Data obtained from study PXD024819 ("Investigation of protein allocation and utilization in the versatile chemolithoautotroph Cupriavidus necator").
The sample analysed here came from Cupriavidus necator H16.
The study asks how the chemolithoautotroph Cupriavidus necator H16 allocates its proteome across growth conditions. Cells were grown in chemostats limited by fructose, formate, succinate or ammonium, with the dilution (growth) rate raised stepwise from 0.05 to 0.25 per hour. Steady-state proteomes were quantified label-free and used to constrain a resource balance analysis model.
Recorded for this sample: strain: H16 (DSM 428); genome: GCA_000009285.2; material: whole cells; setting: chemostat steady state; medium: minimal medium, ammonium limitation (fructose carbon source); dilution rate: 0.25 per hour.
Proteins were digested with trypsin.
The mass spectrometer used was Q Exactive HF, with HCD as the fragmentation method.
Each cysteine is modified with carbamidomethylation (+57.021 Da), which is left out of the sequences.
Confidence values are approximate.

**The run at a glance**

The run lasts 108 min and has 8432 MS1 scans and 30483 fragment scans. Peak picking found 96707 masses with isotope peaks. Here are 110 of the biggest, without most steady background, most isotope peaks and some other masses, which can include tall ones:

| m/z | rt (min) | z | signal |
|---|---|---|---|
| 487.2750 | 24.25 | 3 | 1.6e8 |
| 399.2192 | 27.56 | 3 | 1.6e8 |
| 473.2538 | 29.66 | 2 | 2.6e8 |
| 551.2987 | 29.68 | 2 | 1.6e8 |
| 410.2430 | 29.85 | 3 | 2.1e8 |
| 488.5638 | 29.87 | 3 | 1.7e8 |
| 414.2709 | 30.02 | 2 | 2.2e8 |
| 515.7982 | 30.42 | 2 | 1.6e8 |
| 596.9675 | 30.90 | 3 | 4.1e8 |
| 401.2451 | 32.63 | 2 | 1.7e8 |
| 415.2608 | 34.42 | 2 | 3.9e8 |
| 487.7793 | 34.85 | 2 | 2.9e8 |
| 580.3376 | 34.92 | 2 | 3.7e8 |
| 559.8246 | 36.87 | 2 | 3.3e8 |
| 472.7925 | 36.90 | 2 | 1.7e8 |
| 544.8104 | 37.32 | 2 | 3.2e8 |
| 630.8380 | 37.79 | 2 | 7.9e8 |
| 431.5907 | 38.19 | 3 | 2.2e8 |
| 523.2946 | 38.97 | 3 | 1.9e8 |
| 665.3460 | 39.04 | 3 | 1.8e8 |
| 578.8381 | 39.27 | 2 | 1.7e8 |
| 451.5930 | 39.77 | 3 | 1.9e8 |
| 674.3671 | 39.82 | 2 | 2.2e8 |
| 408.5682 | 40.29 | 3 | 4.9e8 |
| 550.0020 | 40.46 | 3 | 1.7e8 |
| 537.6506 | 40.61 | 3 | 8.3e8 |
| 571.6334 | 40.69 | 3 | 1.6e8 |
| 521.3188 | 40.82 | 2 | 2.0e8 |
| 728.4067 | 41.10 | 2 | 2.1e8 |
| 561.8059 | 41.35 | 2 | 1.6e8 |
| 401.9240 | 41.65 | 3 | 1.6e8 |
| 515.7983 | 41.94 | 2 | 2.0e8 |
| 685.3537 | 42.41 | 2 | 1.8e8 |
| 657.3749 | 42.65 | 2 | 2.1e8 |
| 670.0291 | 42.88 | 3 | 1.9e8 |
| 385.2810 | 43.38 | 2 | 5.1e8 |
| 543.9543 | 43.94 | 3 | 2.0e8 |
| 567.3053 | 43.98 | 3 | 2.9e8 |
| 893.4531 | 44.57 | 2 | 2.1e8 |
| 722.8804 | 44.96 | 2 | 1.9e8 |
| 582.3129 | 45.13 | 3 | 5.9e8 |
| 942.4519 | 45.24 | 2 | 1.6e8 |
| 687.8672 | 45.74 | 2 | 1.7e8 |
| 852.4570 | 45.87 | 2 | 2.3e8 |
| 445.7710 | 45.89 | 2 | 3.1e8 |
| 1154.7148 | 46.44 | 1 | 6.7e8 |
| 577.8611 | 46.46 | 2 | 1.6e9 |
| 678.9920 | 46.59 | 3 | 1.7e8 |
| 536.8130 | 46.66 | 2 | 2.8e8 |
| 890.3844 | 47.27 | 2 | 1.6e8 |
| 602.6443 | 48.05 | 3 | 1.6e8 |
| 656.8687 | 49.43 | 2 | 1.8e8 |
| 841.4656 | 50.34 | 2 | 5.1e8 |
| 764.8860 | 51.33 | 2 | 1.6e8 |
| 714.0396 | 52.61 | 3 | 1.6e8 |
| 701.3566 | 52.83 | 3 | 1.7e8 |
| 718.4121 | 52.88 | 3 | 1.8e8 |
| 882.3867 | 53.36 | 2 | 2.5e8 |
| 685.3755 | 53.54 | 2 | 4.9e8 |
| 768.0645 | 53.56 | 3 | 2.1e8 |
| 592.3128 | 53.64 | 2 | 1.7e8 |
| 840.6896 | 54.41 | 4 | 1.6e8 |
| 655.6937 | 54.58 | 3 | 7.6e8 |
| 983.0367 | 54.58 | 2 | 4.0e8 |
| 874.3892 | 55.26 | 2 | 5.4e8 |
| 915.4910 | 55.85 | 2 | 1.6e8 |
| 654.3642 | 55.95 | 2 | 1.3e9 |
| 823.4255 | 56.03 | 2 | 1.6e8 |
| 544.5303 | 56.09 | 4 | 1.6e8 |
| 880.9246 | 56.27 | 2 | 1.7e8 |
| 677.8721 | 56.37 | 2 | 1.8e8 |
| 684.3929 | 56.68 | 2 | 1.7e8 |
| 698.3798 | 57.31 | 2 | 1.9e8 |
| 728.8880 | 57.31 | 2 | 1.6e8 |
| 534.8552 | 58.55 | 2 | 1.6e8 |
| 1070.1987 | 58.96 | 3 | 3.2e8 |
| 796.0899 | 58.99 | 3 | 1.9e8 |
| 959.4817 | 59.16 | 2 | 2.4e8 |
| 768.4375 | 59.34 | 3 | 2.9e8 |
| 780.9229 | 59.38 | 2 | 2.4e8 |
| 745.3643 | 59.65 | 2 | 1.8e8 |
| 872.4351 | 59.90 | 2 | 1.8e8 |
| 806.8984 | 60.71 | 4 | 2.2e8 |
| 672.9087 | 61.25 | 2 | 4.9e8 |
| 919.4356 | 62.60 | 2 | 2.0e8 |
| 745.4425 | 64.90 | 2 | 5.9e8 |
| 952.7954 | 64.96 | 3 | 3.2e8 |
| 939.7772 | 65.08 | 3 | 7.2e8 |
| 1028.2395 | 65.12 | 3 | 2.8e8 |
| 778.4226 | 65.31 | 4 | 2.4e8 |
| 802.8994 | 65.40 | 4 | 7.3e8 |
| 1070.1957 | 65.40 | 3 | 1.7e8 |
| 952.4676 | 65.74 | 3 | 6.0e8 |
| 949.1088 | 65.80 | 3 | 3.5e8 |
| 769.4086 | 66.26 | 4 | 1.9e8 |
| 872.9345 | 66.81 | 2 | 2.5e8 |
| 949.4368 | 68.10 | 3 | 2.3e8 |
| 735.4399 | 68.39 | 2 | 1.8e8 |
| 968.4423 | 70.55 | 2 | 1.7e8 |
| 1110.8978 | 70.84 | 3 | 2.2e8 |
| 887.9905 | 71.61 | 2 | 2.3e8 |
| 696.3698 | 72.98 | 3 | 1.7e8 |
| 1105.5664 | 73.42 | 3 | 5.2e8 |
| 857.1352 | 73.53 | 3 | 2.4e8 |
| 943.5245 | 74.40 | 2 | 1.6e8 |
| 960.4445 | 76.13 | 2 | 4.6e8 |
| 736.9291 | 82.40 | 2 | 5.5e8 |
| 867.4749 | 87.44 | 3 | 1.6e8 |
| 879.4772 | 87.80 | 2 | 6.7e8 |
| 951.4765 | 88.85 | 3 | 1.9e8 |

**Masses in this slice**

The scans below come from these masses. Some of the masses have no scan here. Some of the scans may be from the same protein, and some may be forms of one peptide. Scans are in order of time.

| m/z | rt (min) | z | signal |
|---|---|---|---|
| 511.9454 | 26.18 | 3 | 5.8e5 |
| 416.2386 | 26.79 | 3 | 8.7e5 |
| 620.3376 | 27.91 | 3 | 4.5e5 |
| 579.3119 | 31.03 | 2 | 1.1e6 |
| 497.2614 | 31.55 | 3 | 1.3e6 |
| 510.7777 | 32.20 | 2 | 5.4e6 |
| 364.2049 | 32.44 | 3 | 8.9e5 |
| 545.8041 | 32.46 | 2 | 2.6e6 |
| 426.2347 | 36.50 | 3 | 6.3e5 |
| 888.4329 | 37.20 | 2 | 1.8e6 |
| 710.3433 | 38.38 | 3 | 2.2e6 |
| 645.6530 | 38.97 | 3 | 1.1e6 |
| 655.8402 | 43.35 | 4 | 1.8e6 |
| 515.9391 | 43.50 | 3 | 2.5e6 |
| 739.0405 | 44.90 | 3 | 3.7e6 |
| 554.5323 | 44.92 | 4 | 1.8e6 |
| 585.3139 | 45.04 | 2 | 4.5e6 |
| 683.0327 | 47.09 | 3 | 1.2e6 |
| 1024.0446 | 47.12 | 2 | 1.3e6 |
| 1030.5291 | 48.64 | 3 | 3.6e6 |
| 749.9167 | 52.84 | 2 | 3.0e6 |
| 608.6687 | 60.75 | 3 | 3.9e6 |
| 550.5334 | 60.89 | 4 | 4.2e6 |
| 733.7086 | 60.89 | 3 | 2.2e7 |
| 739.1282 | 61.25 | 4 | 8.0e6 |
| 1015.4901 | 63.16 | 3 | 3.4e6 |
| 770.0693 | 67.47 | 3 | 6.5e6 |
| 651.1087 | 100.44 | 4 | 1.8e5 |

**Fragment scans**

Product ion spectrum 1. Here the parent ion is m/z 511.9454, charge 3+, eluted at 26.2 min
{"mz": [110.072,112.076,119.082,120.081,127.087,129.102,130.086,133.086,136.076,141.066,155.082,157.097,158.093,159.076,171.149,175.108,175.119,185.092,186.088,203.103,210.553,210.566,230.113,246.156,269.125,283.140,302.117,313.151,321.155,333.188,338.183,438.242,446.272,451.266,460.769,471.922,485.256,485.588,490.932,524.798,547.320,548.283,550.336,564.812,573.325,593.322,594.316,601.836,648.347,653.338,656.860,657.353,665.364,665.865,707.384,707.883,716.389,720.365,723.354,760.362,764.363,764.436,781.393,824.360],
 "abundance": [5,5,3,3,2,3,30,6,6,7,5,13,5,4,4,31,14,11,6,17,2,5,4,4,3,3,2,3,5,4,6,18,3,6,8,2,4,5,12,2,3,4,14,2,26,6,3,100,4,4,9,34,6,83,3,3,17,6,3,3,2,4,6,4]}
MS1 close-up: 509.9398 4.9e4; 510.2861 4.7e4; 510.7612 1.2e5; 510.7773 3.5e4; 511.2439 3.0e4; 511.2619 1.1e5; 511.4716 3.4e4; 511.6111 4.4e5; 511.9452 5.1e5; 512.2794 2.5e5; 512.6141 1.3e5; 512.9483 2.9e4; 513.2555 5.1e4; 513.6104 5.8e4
Explained peaks: 175.12 y1 +R, 338.18 y2 +Y, 451.27 y3 +I, 550.34 y4 +V, 665.36 y5 +D, 333.19 y5++, 764.44 y6 +V, 460.77 y7++ +R, 524.80 y8++ +Q, 573.33 y9++ +P, 601.84 y10++ +G, 665.87 y11++ +Q, 716.39 y12++ +T, 203.10 b2 +TT, 158.09 y1-NH3, 321.16 y2-NH3, 564.81 y9-NH3++, 593.32 y10-NH3++, 656.86 y11-H2O++, 657.35 y11-NH3++, 707.38 y12-H2O++, 707.88 y12-NH3++, 185.09 b2-H2O, 313.15 b3-H2O, 175.11 a2, 127.09 int(GP-CO), 155.08 int(GP), 186.09 int(QG), 230.11 int(TQ), 283.14 int(QGP), 136.08 immonium Y
Candidate sequences:
1) TTQGPQRVDVIYR with an M+1 precursor | 0.99

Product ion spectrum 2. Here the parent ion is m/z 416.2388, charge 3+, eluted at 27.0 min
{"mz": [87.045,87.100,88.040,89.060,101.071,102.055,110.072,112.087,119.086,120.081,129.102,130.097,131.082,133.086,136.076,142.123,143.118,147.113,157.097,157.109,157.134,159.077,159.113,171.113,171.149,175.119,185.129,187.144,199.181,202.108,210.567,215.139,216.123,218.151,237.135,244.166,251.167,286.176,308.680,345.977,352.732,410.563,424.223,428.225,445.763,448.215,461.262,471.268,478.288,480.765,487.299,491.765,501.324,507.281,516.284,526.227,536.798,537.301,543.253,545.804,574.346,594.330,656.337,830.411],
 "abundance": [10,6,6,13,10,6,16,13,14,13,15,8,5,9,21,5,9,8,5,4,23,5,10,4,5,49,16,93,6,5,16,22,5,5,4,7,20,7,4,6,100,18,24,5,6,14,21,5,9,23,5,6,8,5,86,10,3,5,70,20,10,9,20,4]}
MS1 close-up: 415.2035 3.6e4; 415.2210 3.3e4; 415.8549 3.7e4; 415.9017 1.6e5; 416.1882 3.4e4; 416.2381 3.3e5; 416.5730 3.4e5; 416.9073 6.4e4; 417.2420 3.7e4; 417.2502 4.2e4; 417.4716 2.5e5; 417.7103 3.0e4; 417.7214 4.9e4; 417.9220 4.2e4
Explained peaks: 175.12 y1 +R, 478.29 y3 +FR, 352.73 y5++ +LI, 445.76 y7++ +AD, 545.80 y9++ +AE, 428.23 b4, 543.25 b5 +D, 656.34 b6 +L, 536.80 b9++ +IFR, 157.11 y1-H2O, 461.26 y3-NH3, 574.35 y4-NH3, 526.23 b5-NH3, 410.56 parent-NH3+++, 88.04 immonium D, 102.06 immonium E, 112.09 immonium R-NH3, 120.08 immonium F
Candidate sequences:
1) RAEADLIFRR | 0.99

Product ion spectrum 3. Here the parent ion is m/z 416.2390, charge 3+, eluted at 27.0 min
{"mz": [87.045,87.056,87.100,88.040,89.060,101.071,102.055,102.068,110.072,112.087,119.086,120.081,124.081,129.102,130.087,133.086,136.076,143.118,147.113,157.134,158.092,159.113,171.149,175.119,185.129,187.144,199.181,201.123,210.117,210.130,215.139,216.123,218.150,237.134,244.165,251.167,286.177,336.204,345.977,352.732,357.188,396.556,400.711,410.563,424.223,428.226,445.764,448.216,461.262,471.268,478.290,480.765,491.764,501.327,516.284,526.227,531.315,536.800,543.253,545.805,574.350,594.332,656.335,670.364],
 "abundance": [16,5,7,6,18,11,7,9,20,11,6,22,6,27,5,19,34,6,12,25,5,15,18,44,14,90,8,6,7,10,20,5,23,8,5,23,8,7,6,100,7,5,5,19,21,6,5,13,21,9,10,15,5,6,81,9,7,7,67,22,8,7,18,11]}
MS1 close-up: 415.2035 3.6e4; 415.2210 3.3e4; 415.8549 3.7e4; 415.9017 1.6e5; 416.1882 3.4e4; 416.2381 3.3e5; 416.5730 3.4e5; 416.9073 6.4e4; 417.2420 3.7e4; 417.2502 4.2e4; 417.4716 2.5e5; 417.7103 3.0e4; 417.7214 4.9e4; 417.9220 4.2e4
Same precursor as scan 2 and at about the same time. Shared peaks include that scan's b5, b6, b9++, y1, y3, y5++, y7++ and y9++.
Explained peaks: 175.12 y1 +R, 478.29 y3 +FR, 352.73 y5++ +LI, 445.76 y7++ +AD, 545.81 y9++ +AE, 357.19 b3 +RAE, 428.23 b4 +A, 543.25 b5 +D, 656.34 b6 +L, 536.80 b9++ +IFR, 158.09 y1-NH3, 461.26 y3-NH3, 574.35 y4-NH3, 526.23 b5-NH3, 410.56 parent-NH3+++, 88.04 immonium D, 102.06 immonium E, 112.09 immonium R-NH3, 120.08 immonium F
Candidate sequences:
1) RAEADLIFRR | 0.99

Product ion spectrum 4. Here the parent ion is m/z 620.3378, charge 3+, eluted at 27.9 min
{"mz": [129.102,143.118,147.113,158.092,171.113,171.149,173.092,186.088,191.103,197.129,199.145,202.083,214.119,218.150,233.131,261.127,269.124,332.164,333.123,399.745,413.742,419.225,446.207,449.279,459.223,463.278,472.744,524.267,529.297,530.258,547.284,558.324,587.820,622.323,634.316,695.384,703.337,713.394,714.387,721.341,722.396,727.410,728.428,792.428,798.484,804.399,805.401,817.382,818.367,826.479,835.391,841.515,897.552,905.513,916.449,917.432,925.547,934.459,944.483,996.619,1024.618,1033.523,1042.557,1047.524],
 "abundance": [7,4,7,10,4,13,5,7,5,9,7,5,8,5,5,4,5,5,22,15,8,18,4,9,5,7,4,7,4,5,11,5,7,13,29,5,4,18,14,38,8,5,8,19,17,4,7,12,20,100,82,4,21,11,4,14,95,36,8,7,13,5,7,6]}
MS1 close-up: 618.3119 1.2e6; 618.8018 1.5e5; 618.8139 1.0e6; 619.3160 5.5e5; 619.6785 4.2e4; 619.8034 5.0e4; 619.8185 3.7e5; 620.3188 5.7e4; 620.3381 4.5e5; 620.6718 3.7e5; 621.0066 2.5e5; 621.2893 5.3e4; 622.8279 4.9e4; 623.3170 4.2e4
Explained peaks: 147.11 y1 +K, 419.23 y5, 547.28 y6 +Q, 634.32 y7 +S, 721.34 y8 +S, 835.39 y9 +N, 934.46 y10 +V, 1033.52 y11 +V, 171.11 b2 +VA, 713.39 b7, 826.48 b8 +L, 413.74 b8++, 925.55 b9 +V, 463.28 b9++, 1024.62 b10 +V, 129.10 y1-H2O, 173.09 y4-NH3++, 530.26 y6-NH3, 703.34 y8-H2O, 817.38 y9-H2O, 818.37 y9-NH3, 916.45 y10-H2O, 917.43 y10-NH3, 459.22 y10-NH3++, 695.38 b7-H2O, 143.12 a2, 798.48 a8, 897.55 a9, 996.62 a10, 158.09 int(QG-CO), 171.15 int(VV-CO), 186.09 int(QG), 199.15 int(VV), 202.08 int(NS), 214.12 int(VN)
Candidate sequences:
1) VALREGSLVVNSSQGGGTK | 0.99

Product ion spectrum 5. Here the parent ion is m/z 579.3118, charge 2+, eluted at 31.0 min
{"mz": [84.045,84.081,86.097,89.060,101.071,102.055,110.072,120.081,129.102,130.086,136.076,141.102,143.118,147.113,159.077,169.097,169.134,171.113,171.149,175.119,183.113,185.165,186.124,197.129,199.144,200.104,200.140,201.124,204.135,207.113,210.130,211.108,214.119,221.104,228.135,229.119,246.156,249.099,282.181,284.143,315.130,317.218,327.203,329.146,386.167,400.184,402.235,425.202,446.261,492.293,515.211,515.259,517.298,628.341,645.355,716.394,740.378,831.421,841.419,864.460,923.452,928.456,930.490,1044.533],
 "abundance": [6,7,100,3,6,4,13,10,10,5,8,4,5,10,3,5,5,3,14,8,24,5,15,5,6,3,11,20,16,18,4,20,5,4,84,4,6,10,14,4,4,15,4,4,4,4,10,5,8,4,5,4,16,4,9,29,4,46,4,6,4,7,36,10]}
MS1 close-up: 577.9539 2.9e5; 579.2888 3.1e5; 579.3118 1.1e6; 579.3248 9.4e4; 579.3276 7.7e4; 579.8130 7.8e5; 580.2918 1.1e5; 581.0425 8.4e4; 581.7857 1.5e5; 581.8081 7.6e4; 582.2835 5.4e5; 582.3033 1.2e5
Explained peaks: 147.11 y1 +K, 204.14 y2 +G, 317.22 y3 +L, 446.26 y4 +E, 517.30 y5 +A, 645.36 y6 +Q, 716.39 y7 +A, 831.42 y8 +D, 930.49 y9 +V, 1044.53 y10 +N, 228.14 b2 +LN, 327.20 b3 +V, 129.10 y1-H2O, 130.09 y1-NH3, 186.12 y2-H2O, 211.11 b2-NH3, 425.20 b4-NH3, 200.14 a2, 143.12 int(LG-CO), 171.11 int(LG), 200.10 int(AQ), 214.12 int(NV), 315.13 int(DAQ), 329.15 int(NVD), 386.17 int(DAQA), 400.18 int(NVDA), 84.05 immonium E-H2O, 84.08 immonium K-NH3, 86.10 immonium L/I, 101.07 immonium Q, 102.06 immonium E
Candidate sequences:
1) LNVDAQAELGK | 0.99

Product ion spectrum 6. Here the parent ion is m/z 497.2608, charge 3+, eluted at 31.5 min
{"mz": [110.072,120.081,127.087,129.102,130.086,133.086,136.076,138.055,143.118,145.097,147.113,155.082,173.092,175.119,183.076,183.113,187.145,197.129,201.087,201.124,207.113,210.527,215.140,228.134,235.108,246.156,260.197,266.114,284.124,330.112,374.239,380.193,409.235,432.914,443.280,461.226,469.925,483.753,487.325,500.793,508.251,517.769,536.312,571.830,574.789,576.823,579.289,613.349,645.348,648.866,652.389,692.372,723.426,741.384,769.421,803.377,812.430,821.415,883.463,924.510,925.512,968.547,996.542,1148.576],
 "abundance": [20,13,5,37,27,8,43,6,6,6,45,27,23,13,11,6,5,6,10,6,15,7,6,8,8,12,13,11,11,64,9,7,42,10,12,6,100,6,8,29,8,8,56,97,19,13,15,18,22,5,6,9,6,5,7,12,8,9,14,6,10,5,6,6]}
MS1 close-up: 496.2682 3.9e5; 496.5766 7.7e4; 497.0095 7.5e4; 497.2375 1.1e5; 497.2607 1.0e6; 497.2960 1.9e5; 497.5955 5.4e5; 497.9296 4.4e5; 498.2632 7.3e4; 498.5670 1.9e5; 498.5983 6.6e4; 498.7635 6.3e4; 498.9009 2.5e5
Explained peaks: 147.11 y1 +K, 260.20 y2 +I, 374.24 y3 +N, 487.33 y4 +L, 443.28 y7++ +REL, 500.79 y8++ +D, 536.31 y9++ +A, 571.83 y10++ +A, 645.35 y11++ +M[Oxidation], 201.09 b2 +EA, 129.10 y1-H2O, 130.09 y1-NH3, 613.35 y11-CH4SO++, 183.08 b2-H2O, 284.12 b3-CH4SO, 330.11 b3-H2O, 173.09 a2
Candidate sequences:
1) EAM[Oxidation]AADRELLNIK | 0.99

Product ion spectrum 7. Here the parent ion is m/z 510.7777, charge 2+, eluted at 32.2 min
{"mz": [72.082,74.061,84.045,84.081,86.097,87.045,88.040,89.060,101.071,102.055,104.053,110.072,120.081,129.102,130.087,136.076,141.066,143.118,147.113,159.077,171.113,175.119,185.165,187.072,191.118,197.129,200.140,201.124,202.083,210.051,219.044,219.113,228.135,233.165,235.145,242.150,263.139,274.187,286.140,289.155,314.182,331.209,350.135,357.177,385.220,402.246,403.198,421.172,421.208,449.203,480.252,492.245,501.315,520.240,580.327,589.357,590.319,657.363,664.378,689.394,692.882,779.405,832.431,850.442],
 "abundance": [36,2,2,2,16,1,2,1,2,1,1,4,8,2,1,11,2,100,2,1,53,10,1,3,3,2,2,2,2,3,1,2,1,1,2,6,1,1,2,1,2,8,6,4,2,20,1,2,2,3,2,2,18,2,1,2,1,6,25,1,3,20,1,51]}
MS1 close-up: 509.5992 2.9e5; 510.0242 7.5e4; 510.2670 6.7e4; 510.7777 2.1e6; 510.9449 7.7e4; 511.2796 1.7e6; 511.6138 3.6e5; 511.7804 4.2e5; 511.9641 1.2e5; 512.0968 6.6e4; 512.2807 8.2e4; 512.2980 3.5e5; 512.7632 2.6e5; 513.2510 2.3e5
Explained peaks: 175.12 y1 +R, 274.19 y2 +V, 331.21 y3 +G, 402.25 y4 +A, 501.32 y5 +V, 664.38 y6 +Y, 779.41 y7 +D, 850.44 y8 +A, 171.11 b2 +AV, 242.15 b3 +A, 357.18 b4 +D, 520.24 b5 +Y, 314.18 y3-NH3, 385.22 y4-NH3, 832.43 y8-H2O, 143.12 a2, 492.25 a5, 159.08 int(AD-CO), 187.07 int(AD), 228.14 int(VAG), 235.15 int(YV-CO), 263.14 int(YV), 286.14 int(VAD), 350.14 int(ADY), 449.20 int(VADY), 72.08 immonium V, 88.04 immonium D, 136.08 immonium Y
Candidate sequences:
1) AVADYVAGVR | 0.99

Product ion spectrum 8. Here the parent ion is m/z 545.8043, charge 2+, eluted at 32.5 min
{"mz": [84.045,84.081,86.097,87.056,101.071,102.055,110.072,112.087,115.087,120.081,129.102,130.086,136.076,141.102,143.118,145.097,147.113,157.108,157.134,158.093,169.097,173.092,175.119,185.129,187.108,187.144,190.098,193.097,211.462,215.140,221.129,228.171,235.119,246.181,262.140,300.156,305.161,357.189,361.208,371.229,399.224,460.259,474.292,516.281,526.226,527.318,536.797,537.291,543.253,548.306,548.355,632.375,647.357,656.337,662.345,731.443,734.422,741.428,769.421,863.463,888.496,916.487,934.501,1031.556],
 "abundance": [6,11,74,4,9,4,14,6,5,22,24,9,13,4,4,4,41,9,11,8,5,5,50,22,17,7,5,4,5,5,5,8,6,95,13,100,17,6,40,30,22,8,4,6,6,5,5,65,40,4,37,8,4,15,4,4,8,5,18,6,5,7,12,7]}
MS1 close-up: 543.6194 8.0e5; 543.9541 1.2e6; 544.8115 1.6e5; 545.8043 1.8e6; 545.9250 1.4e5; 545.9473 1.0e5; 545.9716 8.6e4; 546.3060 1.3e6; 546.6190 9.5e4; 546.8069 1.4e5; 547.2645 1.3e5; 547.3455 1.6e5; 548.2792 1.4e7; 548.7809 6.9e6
Against scan 2, the neutral mass is about 156.10 Da lighter. Recurring here: scan 2's b5, b6 and y1.
Explained peaks: 175.12 y1 +R, 548.36 y4 +LIF, 734.42 y6 +AD, 863.46 y7 +E, 934.50 y8 +A, 357.19 b3 +RAE, 543.25 b5 +AD, 656.34 b6 +L, 769.42 b7 +I, 916.49 b8 +F, 157.11 y1-H2O, 158.09 y1-NH3, 305.16 y2-NH3, 526.23 b5-NH3, 741.43 a7, 888.50 a8, 536.80 parent-H2O++, 537.29 parent-NH3++, 300.16 int(ADL), 84.05 immonium E-H2O, 86.10 immonium L/I, 102.06 immonium E, 112.09 immonium R-NH3, 120.08 immonium F
Candidate sequences:
1) RAEADLIFR | 0.99

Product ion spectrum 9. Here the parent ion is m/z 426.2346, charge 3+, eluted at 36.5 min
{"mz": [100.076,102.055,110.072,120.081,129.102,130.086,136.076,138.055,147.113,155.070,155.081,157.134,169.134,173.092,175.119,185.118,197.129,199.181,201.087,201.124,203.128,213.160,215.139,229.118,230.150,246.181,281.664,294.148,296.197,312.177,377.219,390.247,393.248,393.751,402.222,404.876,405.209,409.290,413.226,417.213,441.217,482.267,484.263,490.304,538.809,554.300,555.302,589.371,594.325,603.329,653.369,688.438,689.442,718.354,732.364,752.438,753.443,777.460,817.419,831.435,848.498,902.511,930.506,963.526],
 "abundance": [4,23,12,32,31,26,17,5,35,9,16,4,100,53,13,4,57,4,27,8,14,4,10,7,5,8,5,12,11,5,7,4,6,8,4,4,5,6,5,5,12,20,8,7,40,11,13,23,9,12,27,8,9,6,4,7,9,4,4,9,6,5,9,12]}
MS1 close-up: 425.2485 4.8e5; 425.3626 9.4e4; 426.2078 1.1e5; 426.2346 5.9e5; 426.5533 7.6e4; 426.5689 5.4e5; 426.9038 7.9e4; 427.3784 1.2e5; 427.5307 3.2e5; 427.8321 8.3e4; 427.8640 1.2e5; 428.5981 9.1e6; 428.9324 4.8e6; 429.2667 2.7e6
Explained peaks: 147.11 y1 +K, 246.18 y2 +V, 777.46 y6, 848.50 y7 +A, 963.53 y8 +D, 482.27 y8++, 538.81 y9++ +I, 603.33 y10++ +E, 201.09 b2 +AE, 129.10 y1-H2O, 130.09 y1-NH3, 594.33 y10-H2O++, 173.09 a2, 102.06 immonium E, 120.08 immonium F
Candidate sequences:
1) AEIDAFREVVK | 0.99

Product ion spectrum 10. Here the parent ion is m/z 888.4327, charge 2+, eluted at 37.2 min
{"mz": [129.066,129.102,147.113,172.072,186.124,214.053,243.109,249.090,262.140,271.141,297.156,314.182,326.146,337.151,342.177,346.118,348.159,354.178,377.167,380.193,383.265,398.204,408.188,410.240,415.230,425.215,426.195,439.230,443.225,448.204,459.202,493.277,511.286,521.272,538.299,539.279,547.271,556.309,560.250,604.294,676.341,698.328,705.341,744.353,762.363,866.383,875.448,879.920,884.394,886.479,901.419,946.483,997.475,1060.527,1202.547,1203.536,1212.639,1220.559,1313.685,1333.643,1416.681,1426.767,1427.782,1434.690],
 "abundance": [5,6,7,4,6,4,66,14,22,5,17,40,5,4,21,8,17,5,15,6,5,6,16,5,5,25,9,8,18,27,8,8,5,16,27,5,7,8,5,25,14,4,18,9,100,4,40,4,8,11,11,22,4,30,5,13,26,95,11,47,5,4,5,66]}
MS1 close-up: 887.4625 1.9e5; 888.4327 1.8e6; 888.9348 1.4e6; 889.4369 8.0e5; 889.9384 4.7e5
Explained peaks: 147.11 y1 +K, 262.14 y2 +D, 377.17 y3 +D, 448.20 y4 +A, 547.27 y5 +V, 604.29 y6 +G, 705.34 y7 +T, 762.36 y8 +G, 875.45 y9 +I, 946.48 y10 +A, 1060.53 y11 +N, 1220.56 y12 +C, 1333.64 y13 +I, 1434.69 y14 +T, 129.07 b2 +AG, 243.11 b3 +N, 342.18 b4 +V, 443.23 b5 +T, 556.31 b6 +I, 901.42 b9 +CNA, 129.10 y1-H2O, 744.35 y8-H2O, 1202.55 y12-H2O, 1203.54 y12-NH3, 1416.68 y14-H2O, 425.22 b5-H2O, 426.20 b5-NH3, 538.30 b6-H2O, 539.28 b6-NH3, 698.33 b7-H2O, 884.39 b9-NH3, 997.48 b10-NH3, 314.18 a4, 415.23 a5, 879.92 parent-NH3++, 172.07 int(GN), 271.14 int(GNV), 346.12 int(CNA), 459.20 int(ICNA)
Candidate sequences:
1) AGNVTICNAIGTGVADDK | 0.99

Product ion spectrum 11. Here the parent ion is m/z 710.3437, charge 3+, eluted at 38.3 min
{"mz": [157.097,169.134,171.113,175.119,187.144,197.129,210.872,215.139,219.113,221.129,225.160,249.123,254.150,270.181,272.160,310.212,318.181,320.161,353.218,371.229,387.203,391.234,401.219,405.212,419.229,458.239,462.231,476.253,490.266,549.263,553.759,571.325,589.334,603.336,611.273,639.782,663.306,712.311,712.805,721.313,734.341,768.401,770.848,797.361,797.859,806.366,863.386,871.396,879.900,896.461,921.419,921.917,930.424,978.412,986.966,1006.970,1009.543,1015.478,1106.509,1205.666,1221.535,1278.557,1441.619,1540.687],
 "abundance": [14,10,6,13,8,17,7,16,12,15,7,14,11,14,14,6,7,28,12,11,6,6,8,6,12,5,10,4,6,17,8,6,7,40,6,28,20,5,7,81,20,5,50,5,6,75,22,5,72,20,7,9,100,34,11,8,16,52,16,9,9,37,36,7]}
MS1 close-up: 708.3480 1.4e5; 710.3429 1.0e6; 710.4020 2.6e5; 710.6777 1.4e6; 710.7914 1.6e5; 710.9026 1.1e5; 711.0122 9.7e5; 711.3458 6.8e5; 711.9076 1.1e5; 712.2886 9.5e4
Explained peaks: 175.12 y1 +R, 405.21 y3 +TE, 462.23 y4 +G, 549.26 y5 +S, 663.31 y6 +N, 734.34 y7 +A, 863.39 y8 +E, 978.41 y9 +D, 1106.51 y10 +K, 553.76 y10++, 1221.54 y11 +D, 611.27 y11++, 1278.56 y12 +G, 639.78 y12++, 1441.62 y13 +Y, 721.31 y13++, 1540.69 y14 +V, 770.85 y14++, 806.37 y15++ +A, 879.90 y16++ +F, 930.42 y17++ +T, 986.97 y18++ +I, 1015.48 y19++ +G, 157.10 b2 +VG, 270.18 b3 +I, 371.23 b4 +T, 589.33 b6 +FA, 387.20 y3-H2O, 712.31 y13-H2O++, 712.81 y13-NH3++, 797.36 y15-H2O++, 797.86 y15-NH3++, 921.42 y17-H2O++, 921.92 y17-NH3++, 1006.97 y19-NH3++, 353.22 b4-H2O, 571.33 b6-H2O, 171.11 int(GI), 187.14 int(IT-CO), 197.13 int(IT-H2O), 215.14 int(IT), 219.11 int(FA), 221.13 int(TF-CO), 249.12 int(TF), 254.15 int(GIT-H2O), 272.16 int(GIT), 318.18 int(FAV), 320.16 int(TFA), 419.23 int(GITF)
Candidate sequences:
1) VGITFAVYGDKDEANSGTER | 0.99

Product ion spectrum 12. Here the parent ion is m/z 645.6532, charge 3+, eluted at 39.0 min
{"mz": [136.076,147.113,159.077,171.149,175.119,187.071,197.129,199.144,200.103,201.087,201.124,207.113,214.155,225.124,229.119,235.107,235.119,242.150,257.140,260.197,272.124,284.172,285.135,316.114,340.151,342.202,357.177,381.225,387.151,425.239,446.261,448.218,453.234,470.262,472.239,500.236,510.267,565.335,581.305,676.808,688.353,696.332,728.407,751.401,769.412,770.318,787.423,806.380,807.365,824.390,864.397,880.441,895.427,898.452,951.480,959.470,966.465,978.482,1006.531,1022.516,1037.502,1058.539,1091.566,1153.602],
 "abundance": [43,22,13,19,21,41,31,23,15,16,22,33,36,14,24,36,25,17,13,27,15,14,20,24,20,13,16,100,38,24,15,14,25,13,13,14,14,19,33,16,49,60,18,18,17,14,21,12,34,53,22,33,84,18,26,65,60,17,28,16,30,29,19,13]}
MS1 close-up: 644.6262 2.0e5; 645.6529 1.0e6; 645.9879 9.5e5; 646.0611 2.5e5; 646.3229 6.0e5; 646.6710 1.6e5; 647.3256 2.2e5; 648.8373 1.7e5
Explained peaks: 147.11 y1 +K, 284.17 y2 +H, 381.23 y3 +P, 510.27 y4 +E, 581.31 y5 +A, 696.33 y6 +D, 824.39 y7 +Q, 895.43 y8 +A, 448.22 y8++, 966.47 y9 +A, 1037.50 y10 +A, 676.81 y13++ +GEE, 242.15 b2 +QL, 357.18 b3 +D, 470.26 b4 +L, 769.41 b7 +LGE, 898.45 b8 +E, 806.38 y7-H2O, 807.37 y7-NH3, 225.12 b2-NH3, 340.15 b3-NH3, 453.23 b4-NH3, 565.34 b5-H2O, 751.40 b7-H2O, 880.44 b8-H2O, 951.48 b9-H2O, 1022.52 b10-H2O, 214.16 a2, 159.08 int(GE-CO), 187.07 int(GE), 200.10 int(AQ), 201.09 int(EA), 201.12 int(LD-CO), 229.12 int(LD), 235.12 int(PH), 272.12 int(EAA), 316.11 int(GEE), 342.20 int(LDL), 387.15 int(GEEA)
Candidate sequences:
1) QLDLLGEEAAAQDAEPHK | 0.99

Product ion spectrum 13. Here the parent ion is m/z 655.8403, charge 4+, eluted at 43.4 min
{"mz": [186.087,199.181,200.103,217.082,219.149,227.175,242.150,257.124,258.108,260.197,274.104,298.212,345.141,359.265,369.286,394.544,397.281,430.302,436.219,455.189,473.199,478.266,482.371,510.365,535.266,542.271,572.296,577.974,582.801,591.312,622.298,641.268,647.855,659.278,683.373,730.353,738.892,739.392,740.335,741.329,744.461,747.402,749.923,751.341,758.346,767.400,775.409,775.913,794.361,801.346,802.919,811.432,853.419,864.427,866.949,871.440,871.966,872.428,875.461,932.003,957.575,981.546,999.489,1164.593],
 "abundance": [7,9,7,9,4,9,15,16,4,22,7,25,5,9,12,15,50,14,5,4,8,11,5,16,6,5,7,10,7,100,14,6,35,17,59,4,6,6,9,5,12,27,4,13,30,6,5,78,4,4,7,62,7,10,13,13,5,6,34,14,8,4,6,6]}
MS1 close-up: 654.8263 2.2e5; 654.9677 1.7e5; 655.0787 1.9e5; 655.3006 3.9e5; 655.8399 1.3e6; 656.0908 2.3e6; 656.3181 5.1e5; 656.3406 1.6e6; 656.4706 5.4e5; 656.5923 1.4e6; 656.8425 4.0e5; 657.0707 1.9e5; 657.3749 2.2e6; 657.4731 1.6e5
Explained peaks: 572.30 y4, 478.27 y8++, 591.31 y10++ +PE, 394.54 y10+++, 647.86 y11++ +L, 683.37 y12++ +A, 747.40 y13++ +Q, 775.91 y14++ +G, 811.43 y15++ +A, 875.46 y16++ +Q, 932.00 y17++ +I, 981.55 y18++ +V, 217.08 b2 +TD, 274.10 b3 +G, 345.14 b4 +A, 473.20 b5 +Q, 659.28 b6 +W, 758.35 b7 +V, 999.49 b9 +IQ, 1164.59 y10-NH3, 582.80 y10-NH3++, 738.89 y13-NH3++, 767.40 y14-NH3++, 802.92 y15-NH3++, 866.95 y16-NH3++, 455.19 b5-H2O, 641.27 b6-H2O, 740.34 b7-H2O, 853.42 b8-H2O, 730.35 a7, 186.09 int(GQ), 200.10 int(AQ), 242.15 int(IQ), 257.12 int(GAQ), 258.11 int(EGA), 739.39 y13-NH3++ iso1
Candidate sequences:
1) TDGAQWVIQAGQALPEGAVRPHYR | 0.99

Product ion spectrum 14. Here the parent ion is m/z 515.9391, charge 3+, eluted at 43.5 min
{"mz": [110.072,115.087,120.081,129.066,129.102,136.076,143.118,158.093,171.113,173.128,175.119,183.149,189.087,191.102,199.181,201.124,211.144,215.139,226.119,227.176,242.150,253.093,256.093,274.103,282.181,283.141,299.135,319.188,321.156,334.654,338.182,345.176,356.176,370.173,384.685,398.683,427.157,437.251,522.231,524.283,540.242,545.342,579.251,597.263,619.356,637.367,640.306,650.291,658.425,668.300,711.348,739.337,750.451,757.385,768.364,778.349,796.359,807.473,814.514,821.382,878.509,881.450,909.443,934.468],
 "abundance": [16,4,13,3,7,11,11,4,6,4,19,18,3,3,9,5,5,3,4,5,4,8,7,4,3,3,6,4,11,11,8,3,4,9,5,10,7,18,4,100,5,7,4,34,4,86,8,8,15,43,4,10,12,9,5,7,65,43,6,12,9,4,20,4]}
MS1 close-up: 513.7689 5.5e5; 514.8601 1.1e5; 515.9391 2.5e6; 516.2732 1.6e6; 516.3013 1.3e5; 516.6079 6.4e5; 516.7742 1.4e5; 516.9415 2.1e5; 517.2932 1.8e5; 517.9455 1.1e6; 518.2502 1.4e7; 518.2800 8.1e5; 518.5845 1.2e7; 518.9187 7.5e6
Explained peaks: 175.12 y1 +R, 338.18 y2 +Y, 437.25 y3 +V, 524.28 y4 +S, 637.37 y5 +L, 319.19 y5++, 750.45 y6 +L, 807.47 y7 +G, 878.51 y8 +A, 253.09 b2 +HD, 427.16 b4 +SS, 540.24 b5 +L, 597.26 b6 +G, 299.14 b6++, 668.30 b7 +A, 334.65 b7++, 739.34 b8 +A, 370.17 b8++, 796.36 b9 +G, 398.68 b9++, 909.44 b10 +L, 158.09 y1-NH3, 321.16 y2-NH3, 619.36 y5-H2O, 522.23 b5-H2O, 579.25 b6-H2O, 650.29 b7-H2O, 778.35 b9-H2O, 640.31 a7, 768.36 a9, 881.45 a10, 129.07 int(GA), 143.12 int(LG-CO), 171.11 int(LG), 173.13 int(SL-CO), 199.18 int(LL-CO), 201.12 int(SL), 227.18 int(LL), 242.15 int(LGA), 345.18 int(SSLG), 110.07 immonium H, 136.08 immonium Y
Candidate sequences:
1) HDSSLGAAGLLSVYR | 0.99

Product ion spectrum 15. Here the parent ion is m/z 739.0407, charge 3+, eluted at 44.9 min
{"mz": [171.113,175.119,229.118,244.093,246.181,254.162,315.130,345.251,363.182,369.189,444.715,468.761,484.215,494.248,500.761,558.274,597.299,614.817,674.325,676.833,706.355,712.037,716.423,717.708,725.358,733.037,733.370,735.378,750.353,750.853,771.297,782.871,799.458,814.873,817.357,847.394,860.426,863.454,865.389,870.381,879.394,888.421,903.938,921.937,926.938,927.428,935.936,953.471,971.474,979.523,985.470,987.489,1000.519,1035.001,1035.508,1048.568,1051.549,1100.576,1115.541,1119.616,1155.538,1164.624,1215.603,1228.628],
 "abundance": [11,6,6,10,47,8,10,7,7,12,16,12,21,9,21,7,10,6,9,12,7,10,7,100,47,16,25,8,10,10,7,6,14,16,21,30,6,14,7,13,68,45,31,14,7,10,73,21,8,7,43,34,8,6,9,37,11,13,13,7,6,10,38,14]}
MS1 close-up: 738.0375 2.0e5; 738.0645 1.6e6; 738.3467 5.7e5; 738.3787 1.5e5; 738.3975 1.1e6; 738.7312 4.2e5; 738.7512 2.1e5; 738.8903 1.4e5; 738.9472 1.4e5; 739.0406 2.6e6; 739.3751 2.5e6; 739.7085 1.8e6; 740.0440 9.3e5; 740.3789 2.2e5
Explained peaks: 246.18 y2 +VK, 345.25 y3 +V, 716.42 y6 +EEL, 863.45 y7 +M[Oxidation], 1000.52 y8 +H, 500.76 y8++, 1115.54 y9 +D, 558.27 y9++, 1228.63 y10 +L, 614.82 y10++, 254.16 b2 +RP, 369.19 b3 +D, 484.22 b4 +D, 597.30 b5 +L, 725.36 b6 +Q, 363.18 b6++, 888.42 b7 +Y, 444.72 b7++, 987.49 b8 +V, 494.25 b8++, 1100.58 b9 +L, 1215.60 b10 +D, 676.83 b11++ +H, 750.35 b12++ +M[Oxidation], 814.87 b13++ +E, 879.39 b14++ +E, 935.94 b15++ +L, 985.47 b16++ +V, 1035.00 b17++ +V, 799.46 y7-CH4SO, 468.76 y8-CH4SO++, 1051.55 y9-CH4SO, 1164.62 y10-CH4SO, 870.38 b14-H2O++, 926.94 b15-H2O++, 927.43 b15-NH3++, 860.43 a7, 717.71 parent-CH4SO+++, 733.04 parent-H2O+++, 733.37 parent-NH3+++, 229.12 int(DL), 750.85 b12++ iso1, 1035.51 b17++ iso1
Candidate sequences:
1) RPDDLQYVLDHM[Oxidation]EELVVK | 0.99

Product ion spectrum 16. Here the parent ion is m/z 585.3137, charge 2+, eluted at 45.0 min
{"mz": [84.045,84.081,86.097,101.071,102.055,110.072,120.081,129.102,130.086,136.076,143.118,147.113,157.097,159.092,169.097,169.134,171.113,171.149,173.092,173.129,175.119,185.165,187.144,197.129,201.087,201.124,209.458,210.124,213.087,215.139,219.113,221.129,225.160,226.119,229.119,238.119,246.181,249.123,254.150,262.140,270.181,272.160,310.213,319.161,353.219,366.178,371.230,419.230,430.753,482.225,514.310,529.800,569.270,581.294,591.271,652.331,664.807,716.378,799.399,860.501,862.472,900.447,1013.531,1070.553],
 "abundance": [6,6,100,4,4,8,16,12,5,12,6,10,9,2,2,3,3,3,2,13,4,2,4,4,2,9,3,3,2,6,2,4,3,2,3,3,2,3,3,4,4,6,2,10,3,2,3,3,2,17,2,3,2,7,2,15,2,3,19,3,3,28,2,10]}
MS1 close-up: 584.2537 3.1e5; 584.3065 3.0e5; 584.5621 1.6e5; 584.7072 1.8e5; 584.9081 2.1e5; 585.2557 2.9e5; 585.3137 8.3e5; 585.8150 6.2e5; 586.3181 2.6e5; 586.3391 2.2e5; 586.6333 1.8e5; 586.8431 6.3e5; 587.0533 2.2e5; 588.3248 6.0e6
Relative to scan 11, the neutral mass is about 959.40 Da lighter. Shared peaks include that scan's b2, b3 and b4. Shifted by that mass: that scan's y10 to 147.11 (y1 here), y11 to 262.14 (y2 here), y12 to 319.16 (y3 here), y13 to 482.23 (y4 here), y14 to 581.29 (y5 here).
Explained peaks: 147.11 y1 +K, 262.14 y2 +D, 319.16 y3 +G, 482.23 y4 +Y, 581.29 y5 +V, 652.33 y6 +A, 799.40 y7 +F, 900.45 y8 +T, 1013.53 y9 +I, 1070.55 y10 +G, 157.10 b2 +VG, 270.18 b3 +I, 371.23 b4 +T, 130.09 y1-NH3, 353.22 b4-H2O, 129.10 a2, 143.12 int(GI-CO), 171.11 int(GI), 187.14 int(IT-CO), 197.13 int(IT-H2O), 215.14 int(IT), 219.11 int(FA), 221.13 int(TF-CO), 249.12 int(TF), 254.15 int(GIT-H2O), 272.16 int(GIT), 419.23 int(GITF), 84.08 immonium K-NH3, 86.10 immonium L/I, 120.08 immonium F, 136.08 immonium Y
Candidate sequences:
1) VGITFAVYGDK | 0.99

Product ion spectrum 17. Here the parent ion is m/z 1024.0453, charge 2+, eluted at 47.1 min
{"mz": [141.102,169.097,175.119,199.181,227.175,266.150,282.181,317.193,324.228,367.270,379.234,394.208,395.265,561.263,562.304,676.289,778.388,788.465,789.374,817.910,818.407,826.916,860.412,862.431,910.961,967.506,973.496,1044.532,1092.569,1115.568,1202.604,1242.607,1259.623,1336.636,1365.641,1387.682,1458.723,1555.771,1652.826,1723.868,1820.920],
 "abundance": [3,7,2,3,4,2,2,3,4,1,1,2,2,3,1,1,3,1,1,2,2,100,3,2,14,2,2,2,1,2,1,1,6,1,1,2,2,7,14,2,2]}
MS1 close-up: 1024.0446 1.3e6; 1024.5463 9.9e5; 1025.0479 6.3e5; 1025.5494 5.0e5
Explained peaks: 175.12 y1 +R, 317.19 y3 +AA, 561.26 y5 +ED, 676.29 y6 +D, 789.37 y7 +L, 860.41 y8 +A, 973.50 y9 +L, 1044.53 y10 +A, 1115.57 y11 +A, 1202.60 y12 +S, 1259.62 y13 +G, 1387.68 y14 +Q, 1458.72 y15 +A, 1555.77 y16 +P, 778.39 y16++, 1652.83 y17 +P, 826.92 y17++, 1723.87 y18 +A, 862.43 y18++, 1820.92 y19 +P, 910.96 y19++, 967.51 y20++ +L, 227.18 b2 +LL, 324.23 b3 +P, 395.27 b4 +A, 788.47 b8, 1242.61 y13-NH3, 817.91 y17-H2O++, 818.41 y17-NH3++, 199.18 a2, 367.27 a4, 141.10 int(PA-CO), 169.10 int(PA), 266.15 int(PAP), 282.18 int(LPA), 379.23 int(LPAP), 394.21 int(PPAQ)
Candidate sequences:
1) LLPAPPAQGSAALALDEDAAR | 0.99

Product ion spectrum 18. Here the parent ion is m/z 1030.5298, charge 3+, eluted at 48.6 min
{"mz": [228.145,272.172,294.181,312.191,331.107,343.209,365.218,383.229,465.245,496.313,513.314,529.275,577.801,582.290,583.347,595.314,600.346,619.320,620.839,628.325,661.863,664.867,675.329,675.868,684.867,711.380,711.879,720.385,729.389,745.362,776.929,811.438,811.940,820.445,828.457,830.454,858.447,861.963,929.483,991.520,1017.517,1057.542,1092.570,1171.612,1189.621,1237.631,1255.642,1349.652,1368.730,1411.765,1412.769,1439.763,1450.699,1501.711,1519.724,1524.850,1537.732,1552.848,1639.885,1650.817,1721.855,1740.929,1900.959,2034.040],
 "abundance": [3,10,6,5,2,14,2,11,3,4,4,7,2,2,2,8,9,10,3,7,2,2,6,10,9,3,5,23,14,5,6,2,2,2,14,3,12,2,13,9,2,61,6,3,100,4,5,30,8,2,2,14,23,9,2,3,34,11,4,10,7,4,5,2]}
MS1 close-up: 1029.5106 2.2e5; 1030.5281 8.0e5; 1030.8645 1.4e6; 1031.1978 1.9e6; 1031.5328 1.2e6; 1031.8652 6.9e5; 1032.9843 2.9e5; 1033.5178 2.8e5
Explained peaks: 272.17 y2 +PR, 343.21 y3 +A, 513.31 y5 +GI, 600.35 y6 +S, 729.39 y7 +E, 828.46 y8 +V, 991.52 y9 +Y, 1092.57 y10 +T, 1189.62 y11 +P, 595.31 y11++, 1349.65 y12 +C, 675.33 y12++, 1450.70 y13 +T, 1537.73 y14 +S, 1650.82 y15 +L, 1721.86 y16 +A, 228.15 b2 +AR, 745.36 b6, 858.45 b7 +I, 929.48 b8 +A, 465.25 b8++, 1057.54 b9 +Q, 529.28 b9++, 577.80 b10++ +P, 1255.64 b11 +T, 628.33 b11++, 1368.73 b12 +L, 684.87 b12++, 1439.76 b13 +A, 720.39 b13++, 1552.85 b14 +L, 776.93 b14++, 1639.89 b15 +S, 820.45 b15++, 1740.93 b16 +T, 1900.96 b17 +C, 711.38 y7-H2O, 811.44 y8-NH3, 1171.61 y11-H2O, 1519.72 y14-H2O, 1237.63 b11-H2O, 619.32 b11-H2O++, 675.87 b12-H2O++, 711.88 b13-NH3++, 861.96 b16-H2O++, 830.45 a7, 1411.77 a13, 1524.85 a14, 294.18 int(PTL-H2O), 312.19 int(PTL), 383.23 int(PTLA), 496.31 int(PTLAL), 583.35 int(PTLALS), 1412.77 a13 iso1
Candidate sequences:
1) ARPEQYIAQPTLALSTCPTYVESGIAPR | 0.99

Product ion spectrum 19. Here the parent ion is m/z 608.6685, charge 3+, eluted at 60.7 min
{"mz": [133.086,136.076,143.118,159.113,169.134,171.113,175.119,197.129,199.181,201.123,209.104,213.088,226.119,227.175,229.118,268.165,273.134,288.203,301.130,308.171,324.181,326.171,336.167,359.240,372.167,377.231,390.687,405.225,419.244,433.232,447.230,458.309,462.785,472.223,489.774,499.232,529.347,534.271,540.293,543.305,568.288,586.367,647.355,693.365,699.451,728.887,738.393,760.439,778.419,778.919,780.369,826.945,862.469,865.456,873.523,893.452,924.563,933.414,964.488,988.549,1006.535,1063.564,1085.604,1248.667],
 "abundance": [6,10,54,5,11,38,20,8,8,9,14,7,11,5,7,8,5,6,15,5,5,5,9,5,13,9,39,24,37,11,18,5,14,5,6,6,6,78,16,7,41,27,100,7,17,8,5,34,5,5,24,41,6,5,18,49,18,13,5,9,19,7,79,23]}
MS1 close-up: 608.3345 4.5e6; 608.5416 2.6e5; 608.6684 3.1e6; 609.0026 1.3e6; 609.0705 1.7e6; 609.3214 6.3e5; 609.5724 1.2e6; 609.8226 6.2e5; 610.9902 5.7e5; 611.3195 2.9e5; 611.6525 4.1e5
Explained peaks: 175.12 y1 +R, 288.20 y2 +L, 419.24 y3 +M, 534.27 y4 +D, 647.36 y5 +L, 324.18 y5++, 760.44 y6 +L, 873.52 y7 +L, 988.55 y8 +D, 1085.60 y9 +P, 543.31 y9++, 1248.67 y10 +Y, 693.37 y11++ +H, 728.89 y12++ +A, 778.42 y13++ +V, 826.95 y14++ +P, 862.47 y15++ +A, 171.11 b2 +VA, 268.17 b3 +P, 738.39 b7, 1063.56 b10 +PDL, 143.12 a2, 169.13 int(PV-CO), 197.13 int(PV), 199.18 int(LL-CO), 201.12 int(DL-CO), 209.10 int(AH), 213.09 int(PD), 227.18 int(LL), 229.12 int(DL), 273.13 int(HY-CO), 301.13 int(HY), 308.17 int(VAH), 326.17 int(PDL), 372.17 int(AHY), 405.23 int(PVAH), 568.29 int(PVAHY), 136.08 immonium Y, 778.92 y13++ iso1
Candidate sequences:
1) VAPVAHYPDLLLDMLR with an M+1 precursor | 0.99

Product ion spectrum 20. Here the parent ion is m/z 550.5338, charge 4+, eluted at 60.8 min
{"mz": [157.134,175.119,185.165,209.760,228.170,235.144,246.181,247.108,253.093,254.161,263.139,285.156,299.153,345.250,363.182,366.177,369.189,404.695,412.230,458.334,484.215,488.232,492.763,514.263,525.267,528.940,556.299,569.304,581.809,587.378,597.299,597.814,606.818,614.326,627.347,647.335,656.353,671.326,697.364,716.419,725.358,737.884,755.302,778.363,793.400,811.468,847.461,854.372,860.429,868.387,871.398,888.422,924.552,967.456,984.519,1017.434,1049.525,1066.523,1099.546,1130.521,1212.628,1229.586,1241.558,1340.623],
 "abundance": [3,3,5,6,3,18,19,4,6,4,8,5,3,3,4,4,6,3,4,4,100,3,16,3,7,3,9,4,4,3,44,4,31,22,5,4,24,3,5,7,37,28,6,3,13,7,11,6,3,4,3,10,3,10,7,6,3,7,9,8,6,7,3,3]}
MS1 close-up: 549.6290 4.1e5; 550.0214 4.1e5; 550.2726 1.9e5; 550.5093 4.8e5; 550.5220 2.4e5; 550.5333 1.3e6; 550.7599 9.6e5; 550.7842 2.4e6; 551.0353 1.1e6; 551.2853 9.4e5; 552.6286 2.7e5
Relative to scan 15, the neutral mass is about 15.99 Da lighter. Shared peaks include that scan's b4, b5, b6, b6++, b7, y2, y3 and y6. Moved by the same mass, divided by the ion's charge: scan 15's b14++ to 871.40, y7 to 847.46, y8 to 984.52, y8++ to 492.76, y9 to 1099.55.
Explained peaks: 246.18 y2 +VK, 345.25 y3 +V, 458.33 y4 +L, 587.38 y5 +E, 716.42 y6 +E, 847.46 y7 +M, 984.52 y8 +H, 492.76 y8++, 1099.55 y9 +D, 1212.63 y10 +L, 606.82 y10++, 656.35 y11++ +V, 737.88 y12++ +Y, 254.16 b2 +RP, 369.19 b3 +D, 484.22 b4 +D, 597.30 b5 +L, 299.15 b5++, 725.36 b6 +Q, 363.18 b6++, 888.42 b7 +Y, 871.40 b14++, 228.17 y2-H2O, 597.81 y10-H2O++, 793.40 y13-NH3++, 569.30 a5, 697.36 a6, 860.43 a7, 235.14 int(YV-CO), 253.09 int(DH), 263.14 int(YV), 366.18 int(LDH)
Candidate sequences:
1) RPDDLQYVLDHMEELVVK | 0.99

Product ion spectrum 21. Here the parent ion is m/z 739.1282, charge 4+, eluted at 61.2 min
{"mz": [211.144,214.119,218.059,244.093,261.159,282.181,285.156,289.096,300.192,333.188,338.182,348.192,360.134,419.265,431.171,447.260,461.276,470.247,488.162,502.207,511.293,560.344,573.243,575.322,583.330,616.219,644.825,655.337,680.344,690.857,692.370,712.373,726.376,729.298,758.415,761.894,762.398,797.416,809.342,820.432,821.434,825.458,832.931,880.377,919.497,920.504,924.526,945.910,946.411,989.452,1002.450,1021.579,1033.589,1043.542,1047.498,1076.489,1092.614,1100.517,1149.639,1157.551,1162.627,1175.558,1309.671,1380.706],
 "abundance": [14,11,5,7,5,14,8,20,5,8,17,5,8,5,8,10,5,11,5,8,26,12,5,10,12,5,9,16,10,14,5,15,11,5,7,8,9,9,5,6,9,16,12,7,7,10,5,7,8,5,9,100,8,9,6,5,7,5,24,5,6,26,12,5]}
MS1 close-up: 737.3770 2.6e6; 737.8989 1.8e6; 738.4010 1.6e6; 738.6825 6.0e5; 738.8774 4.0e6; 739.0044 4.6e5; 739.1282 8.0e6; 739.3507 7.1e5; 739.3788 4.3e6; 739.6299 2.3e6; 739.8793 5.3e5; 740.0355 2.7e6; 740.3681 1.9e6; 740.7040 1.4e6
Explained peaks: none
Candidate sequences: none found

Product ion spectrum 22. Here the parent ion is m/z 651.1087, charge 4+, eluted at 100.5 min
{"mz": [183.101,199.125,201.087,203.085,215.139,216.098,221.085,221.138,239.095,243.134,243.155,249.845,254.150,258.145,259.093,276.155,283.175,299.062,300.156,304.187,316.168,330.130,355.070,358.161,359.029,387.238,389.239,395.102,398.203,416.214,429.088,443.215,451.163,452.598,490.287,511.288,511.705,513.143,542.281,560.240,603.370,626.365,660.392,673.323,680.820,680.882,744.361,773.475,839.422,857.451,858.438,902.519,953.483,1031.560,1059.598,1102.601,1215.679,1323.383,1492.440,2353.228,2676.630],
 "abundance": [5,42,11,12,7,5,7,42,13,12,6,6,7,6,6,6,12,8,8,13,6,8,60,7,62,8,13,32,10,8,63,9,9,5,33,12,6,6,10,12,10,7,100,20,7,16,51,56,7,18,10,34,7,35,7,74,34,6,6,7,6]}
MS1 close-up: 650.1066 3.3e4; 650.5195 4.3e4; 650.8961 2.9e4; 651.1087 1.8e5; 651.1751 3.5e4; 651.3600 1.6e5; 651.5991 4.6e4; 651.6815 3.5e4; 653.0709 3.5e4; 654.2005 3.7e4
Explained peaks: none
Candidate sequences: no confident match

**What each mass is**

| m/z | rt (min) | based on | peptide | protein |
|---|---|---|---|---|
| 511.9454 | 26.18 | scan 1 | TTQGPQRVDVIYR with an M+1 precursor | Circularly permuted type 2 ATP-grasp protein (Q0KCF0) |
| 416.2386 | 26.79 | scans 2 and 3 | RAEADLIFRR | Circularly permuted type 2 ATP-grasp protein (Q0KCF0) |
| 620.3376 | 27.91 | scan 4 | VALREGSLVVNSSQGGGTK | Circularly permuted type 2 ATP-grasp protein (Q0KCF0) |
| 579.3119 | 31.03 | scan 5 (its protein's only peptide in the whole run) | LNVDAQAELGK | TRAP transporter substrate-binding protein (Q0KAD2) (rests on one peptide) |
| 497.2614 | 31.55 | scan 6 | EAM[Oxidation]AADRELLNIK | ATPase (Q0K7H2) |
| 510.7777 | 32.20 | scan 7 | AVADYVAGVR | C-type cytochrome (Q0K652) |
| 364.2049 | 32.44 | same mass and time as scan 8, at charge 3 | RAEADLIFR | Circularly permuted type 2 ATP-grasp protein (Q0KCF0) |
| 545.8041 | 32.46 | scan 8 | RAEADLIFR | Circularly permuted type 2 ATP-grasp protein (Q0KCF0) |
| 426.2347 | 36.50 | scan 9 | AEIDAFREVVK | Circularly permuted type 2 ATP-grasp protein (Q0KCF0) |
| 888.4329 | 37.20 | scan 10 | AGNVTICNAIGTGVADDK | Circularly permuted type 2 ATP-grasp protein (Q0KCF0) |
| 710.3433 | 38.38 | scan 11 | VGITFAVYGDKDEANSGTER | Circularly permuted type 2 ATP-grasp protein (Q0KCF0) |
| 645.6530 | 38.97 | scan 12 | QLDLLGEEAAAQDAEPHK | ATPase (Q0K7H2) |
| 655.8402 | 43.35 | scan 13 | TDGAQWVIQAGQALPEGAVRPHYR | Circularly permuted type 2 ATP-grasp protein (Q0KCF0) |
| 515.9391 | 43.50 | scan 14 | HDSSLGAAGLLSVYR | Circularly permuted type 2 ATP-grasp protein (Q0KCF0) |
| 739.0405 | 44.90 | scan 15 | RPDDLQYVLDHM[Oxidation]EELVVK | Circularly permuted type 2 ATP-grasp protein (Q0KCF0) |
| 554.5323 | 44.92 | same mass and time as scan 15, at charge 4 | RPDDLQYVLDHM[Oxidation]EELVVK | Circularly permuted type 2 ATP-grasp protein (Q0KCF0) |
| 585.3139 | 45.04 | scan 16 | VGITFAVYGDK | Circularly permuted type 2 ATP-grasp protein (Q0KCF0) |
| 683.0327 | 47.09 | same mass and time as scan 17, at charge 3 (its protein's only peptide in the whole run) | LLPAPPAQGSAALALDEDAAR | Acid phosphatase (A0AAF1D506) (rests on one peptide) |
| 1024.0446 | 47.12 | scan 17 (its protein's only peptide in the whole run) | LLPAPPAQGSAALALDEDAAR | Acid phosphatase (A0AAF1D506) (rests on one peptide) |
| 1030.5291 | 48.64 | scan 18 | ARPEQYIAQPTLALSTCPTYVESGIAPR | Circularly permuted type 2 ATP-grasp protein (Q0KCF0) |
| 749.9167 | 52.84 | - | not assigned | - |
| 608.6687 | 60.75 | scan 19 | VAPVAHYPDLLLDMLR with an M+1 precursor | Circularly permuted type 2 ATP-grasp protein (Q0KCF0) |
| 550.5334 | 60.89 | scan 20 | RPDDLQYVLDHMEELVVK | Circularly permuted type 2 ATP-grasp protein (Q0KCF0) |
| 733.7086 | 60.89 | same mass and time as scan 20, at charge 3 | RPDDLQYVLDHMEELVVK | Circularly permuted type 2 ATP-grasp protein (Q0KCF0) |
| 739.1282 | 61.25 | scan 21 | not assigned | - |
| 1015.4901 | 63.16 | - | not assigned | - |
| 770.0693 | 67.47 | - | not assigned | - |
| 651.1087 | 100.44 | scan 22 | not assigned | - |

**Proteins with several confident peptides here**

- Scans 1, 2, 3, 4, 8, 9, 10, 11, 13, 14, 15, 16, 18, 19 and 20: 13 peptides of Circularly permuted type 2 ATP-grasp protein (H16_A1180, Q0KCF0). These scans cover residues 14-37, 55-84, 210-225, 280-292, 306-338, 368-385, 404-442 and 466-484 of its 491 residues.
- Scans 6 and 12: 2 peptides of ATPase (H16_A2973, Q0K7H2). These scans cover residues 48-60 and 83-100 of its 106 residues.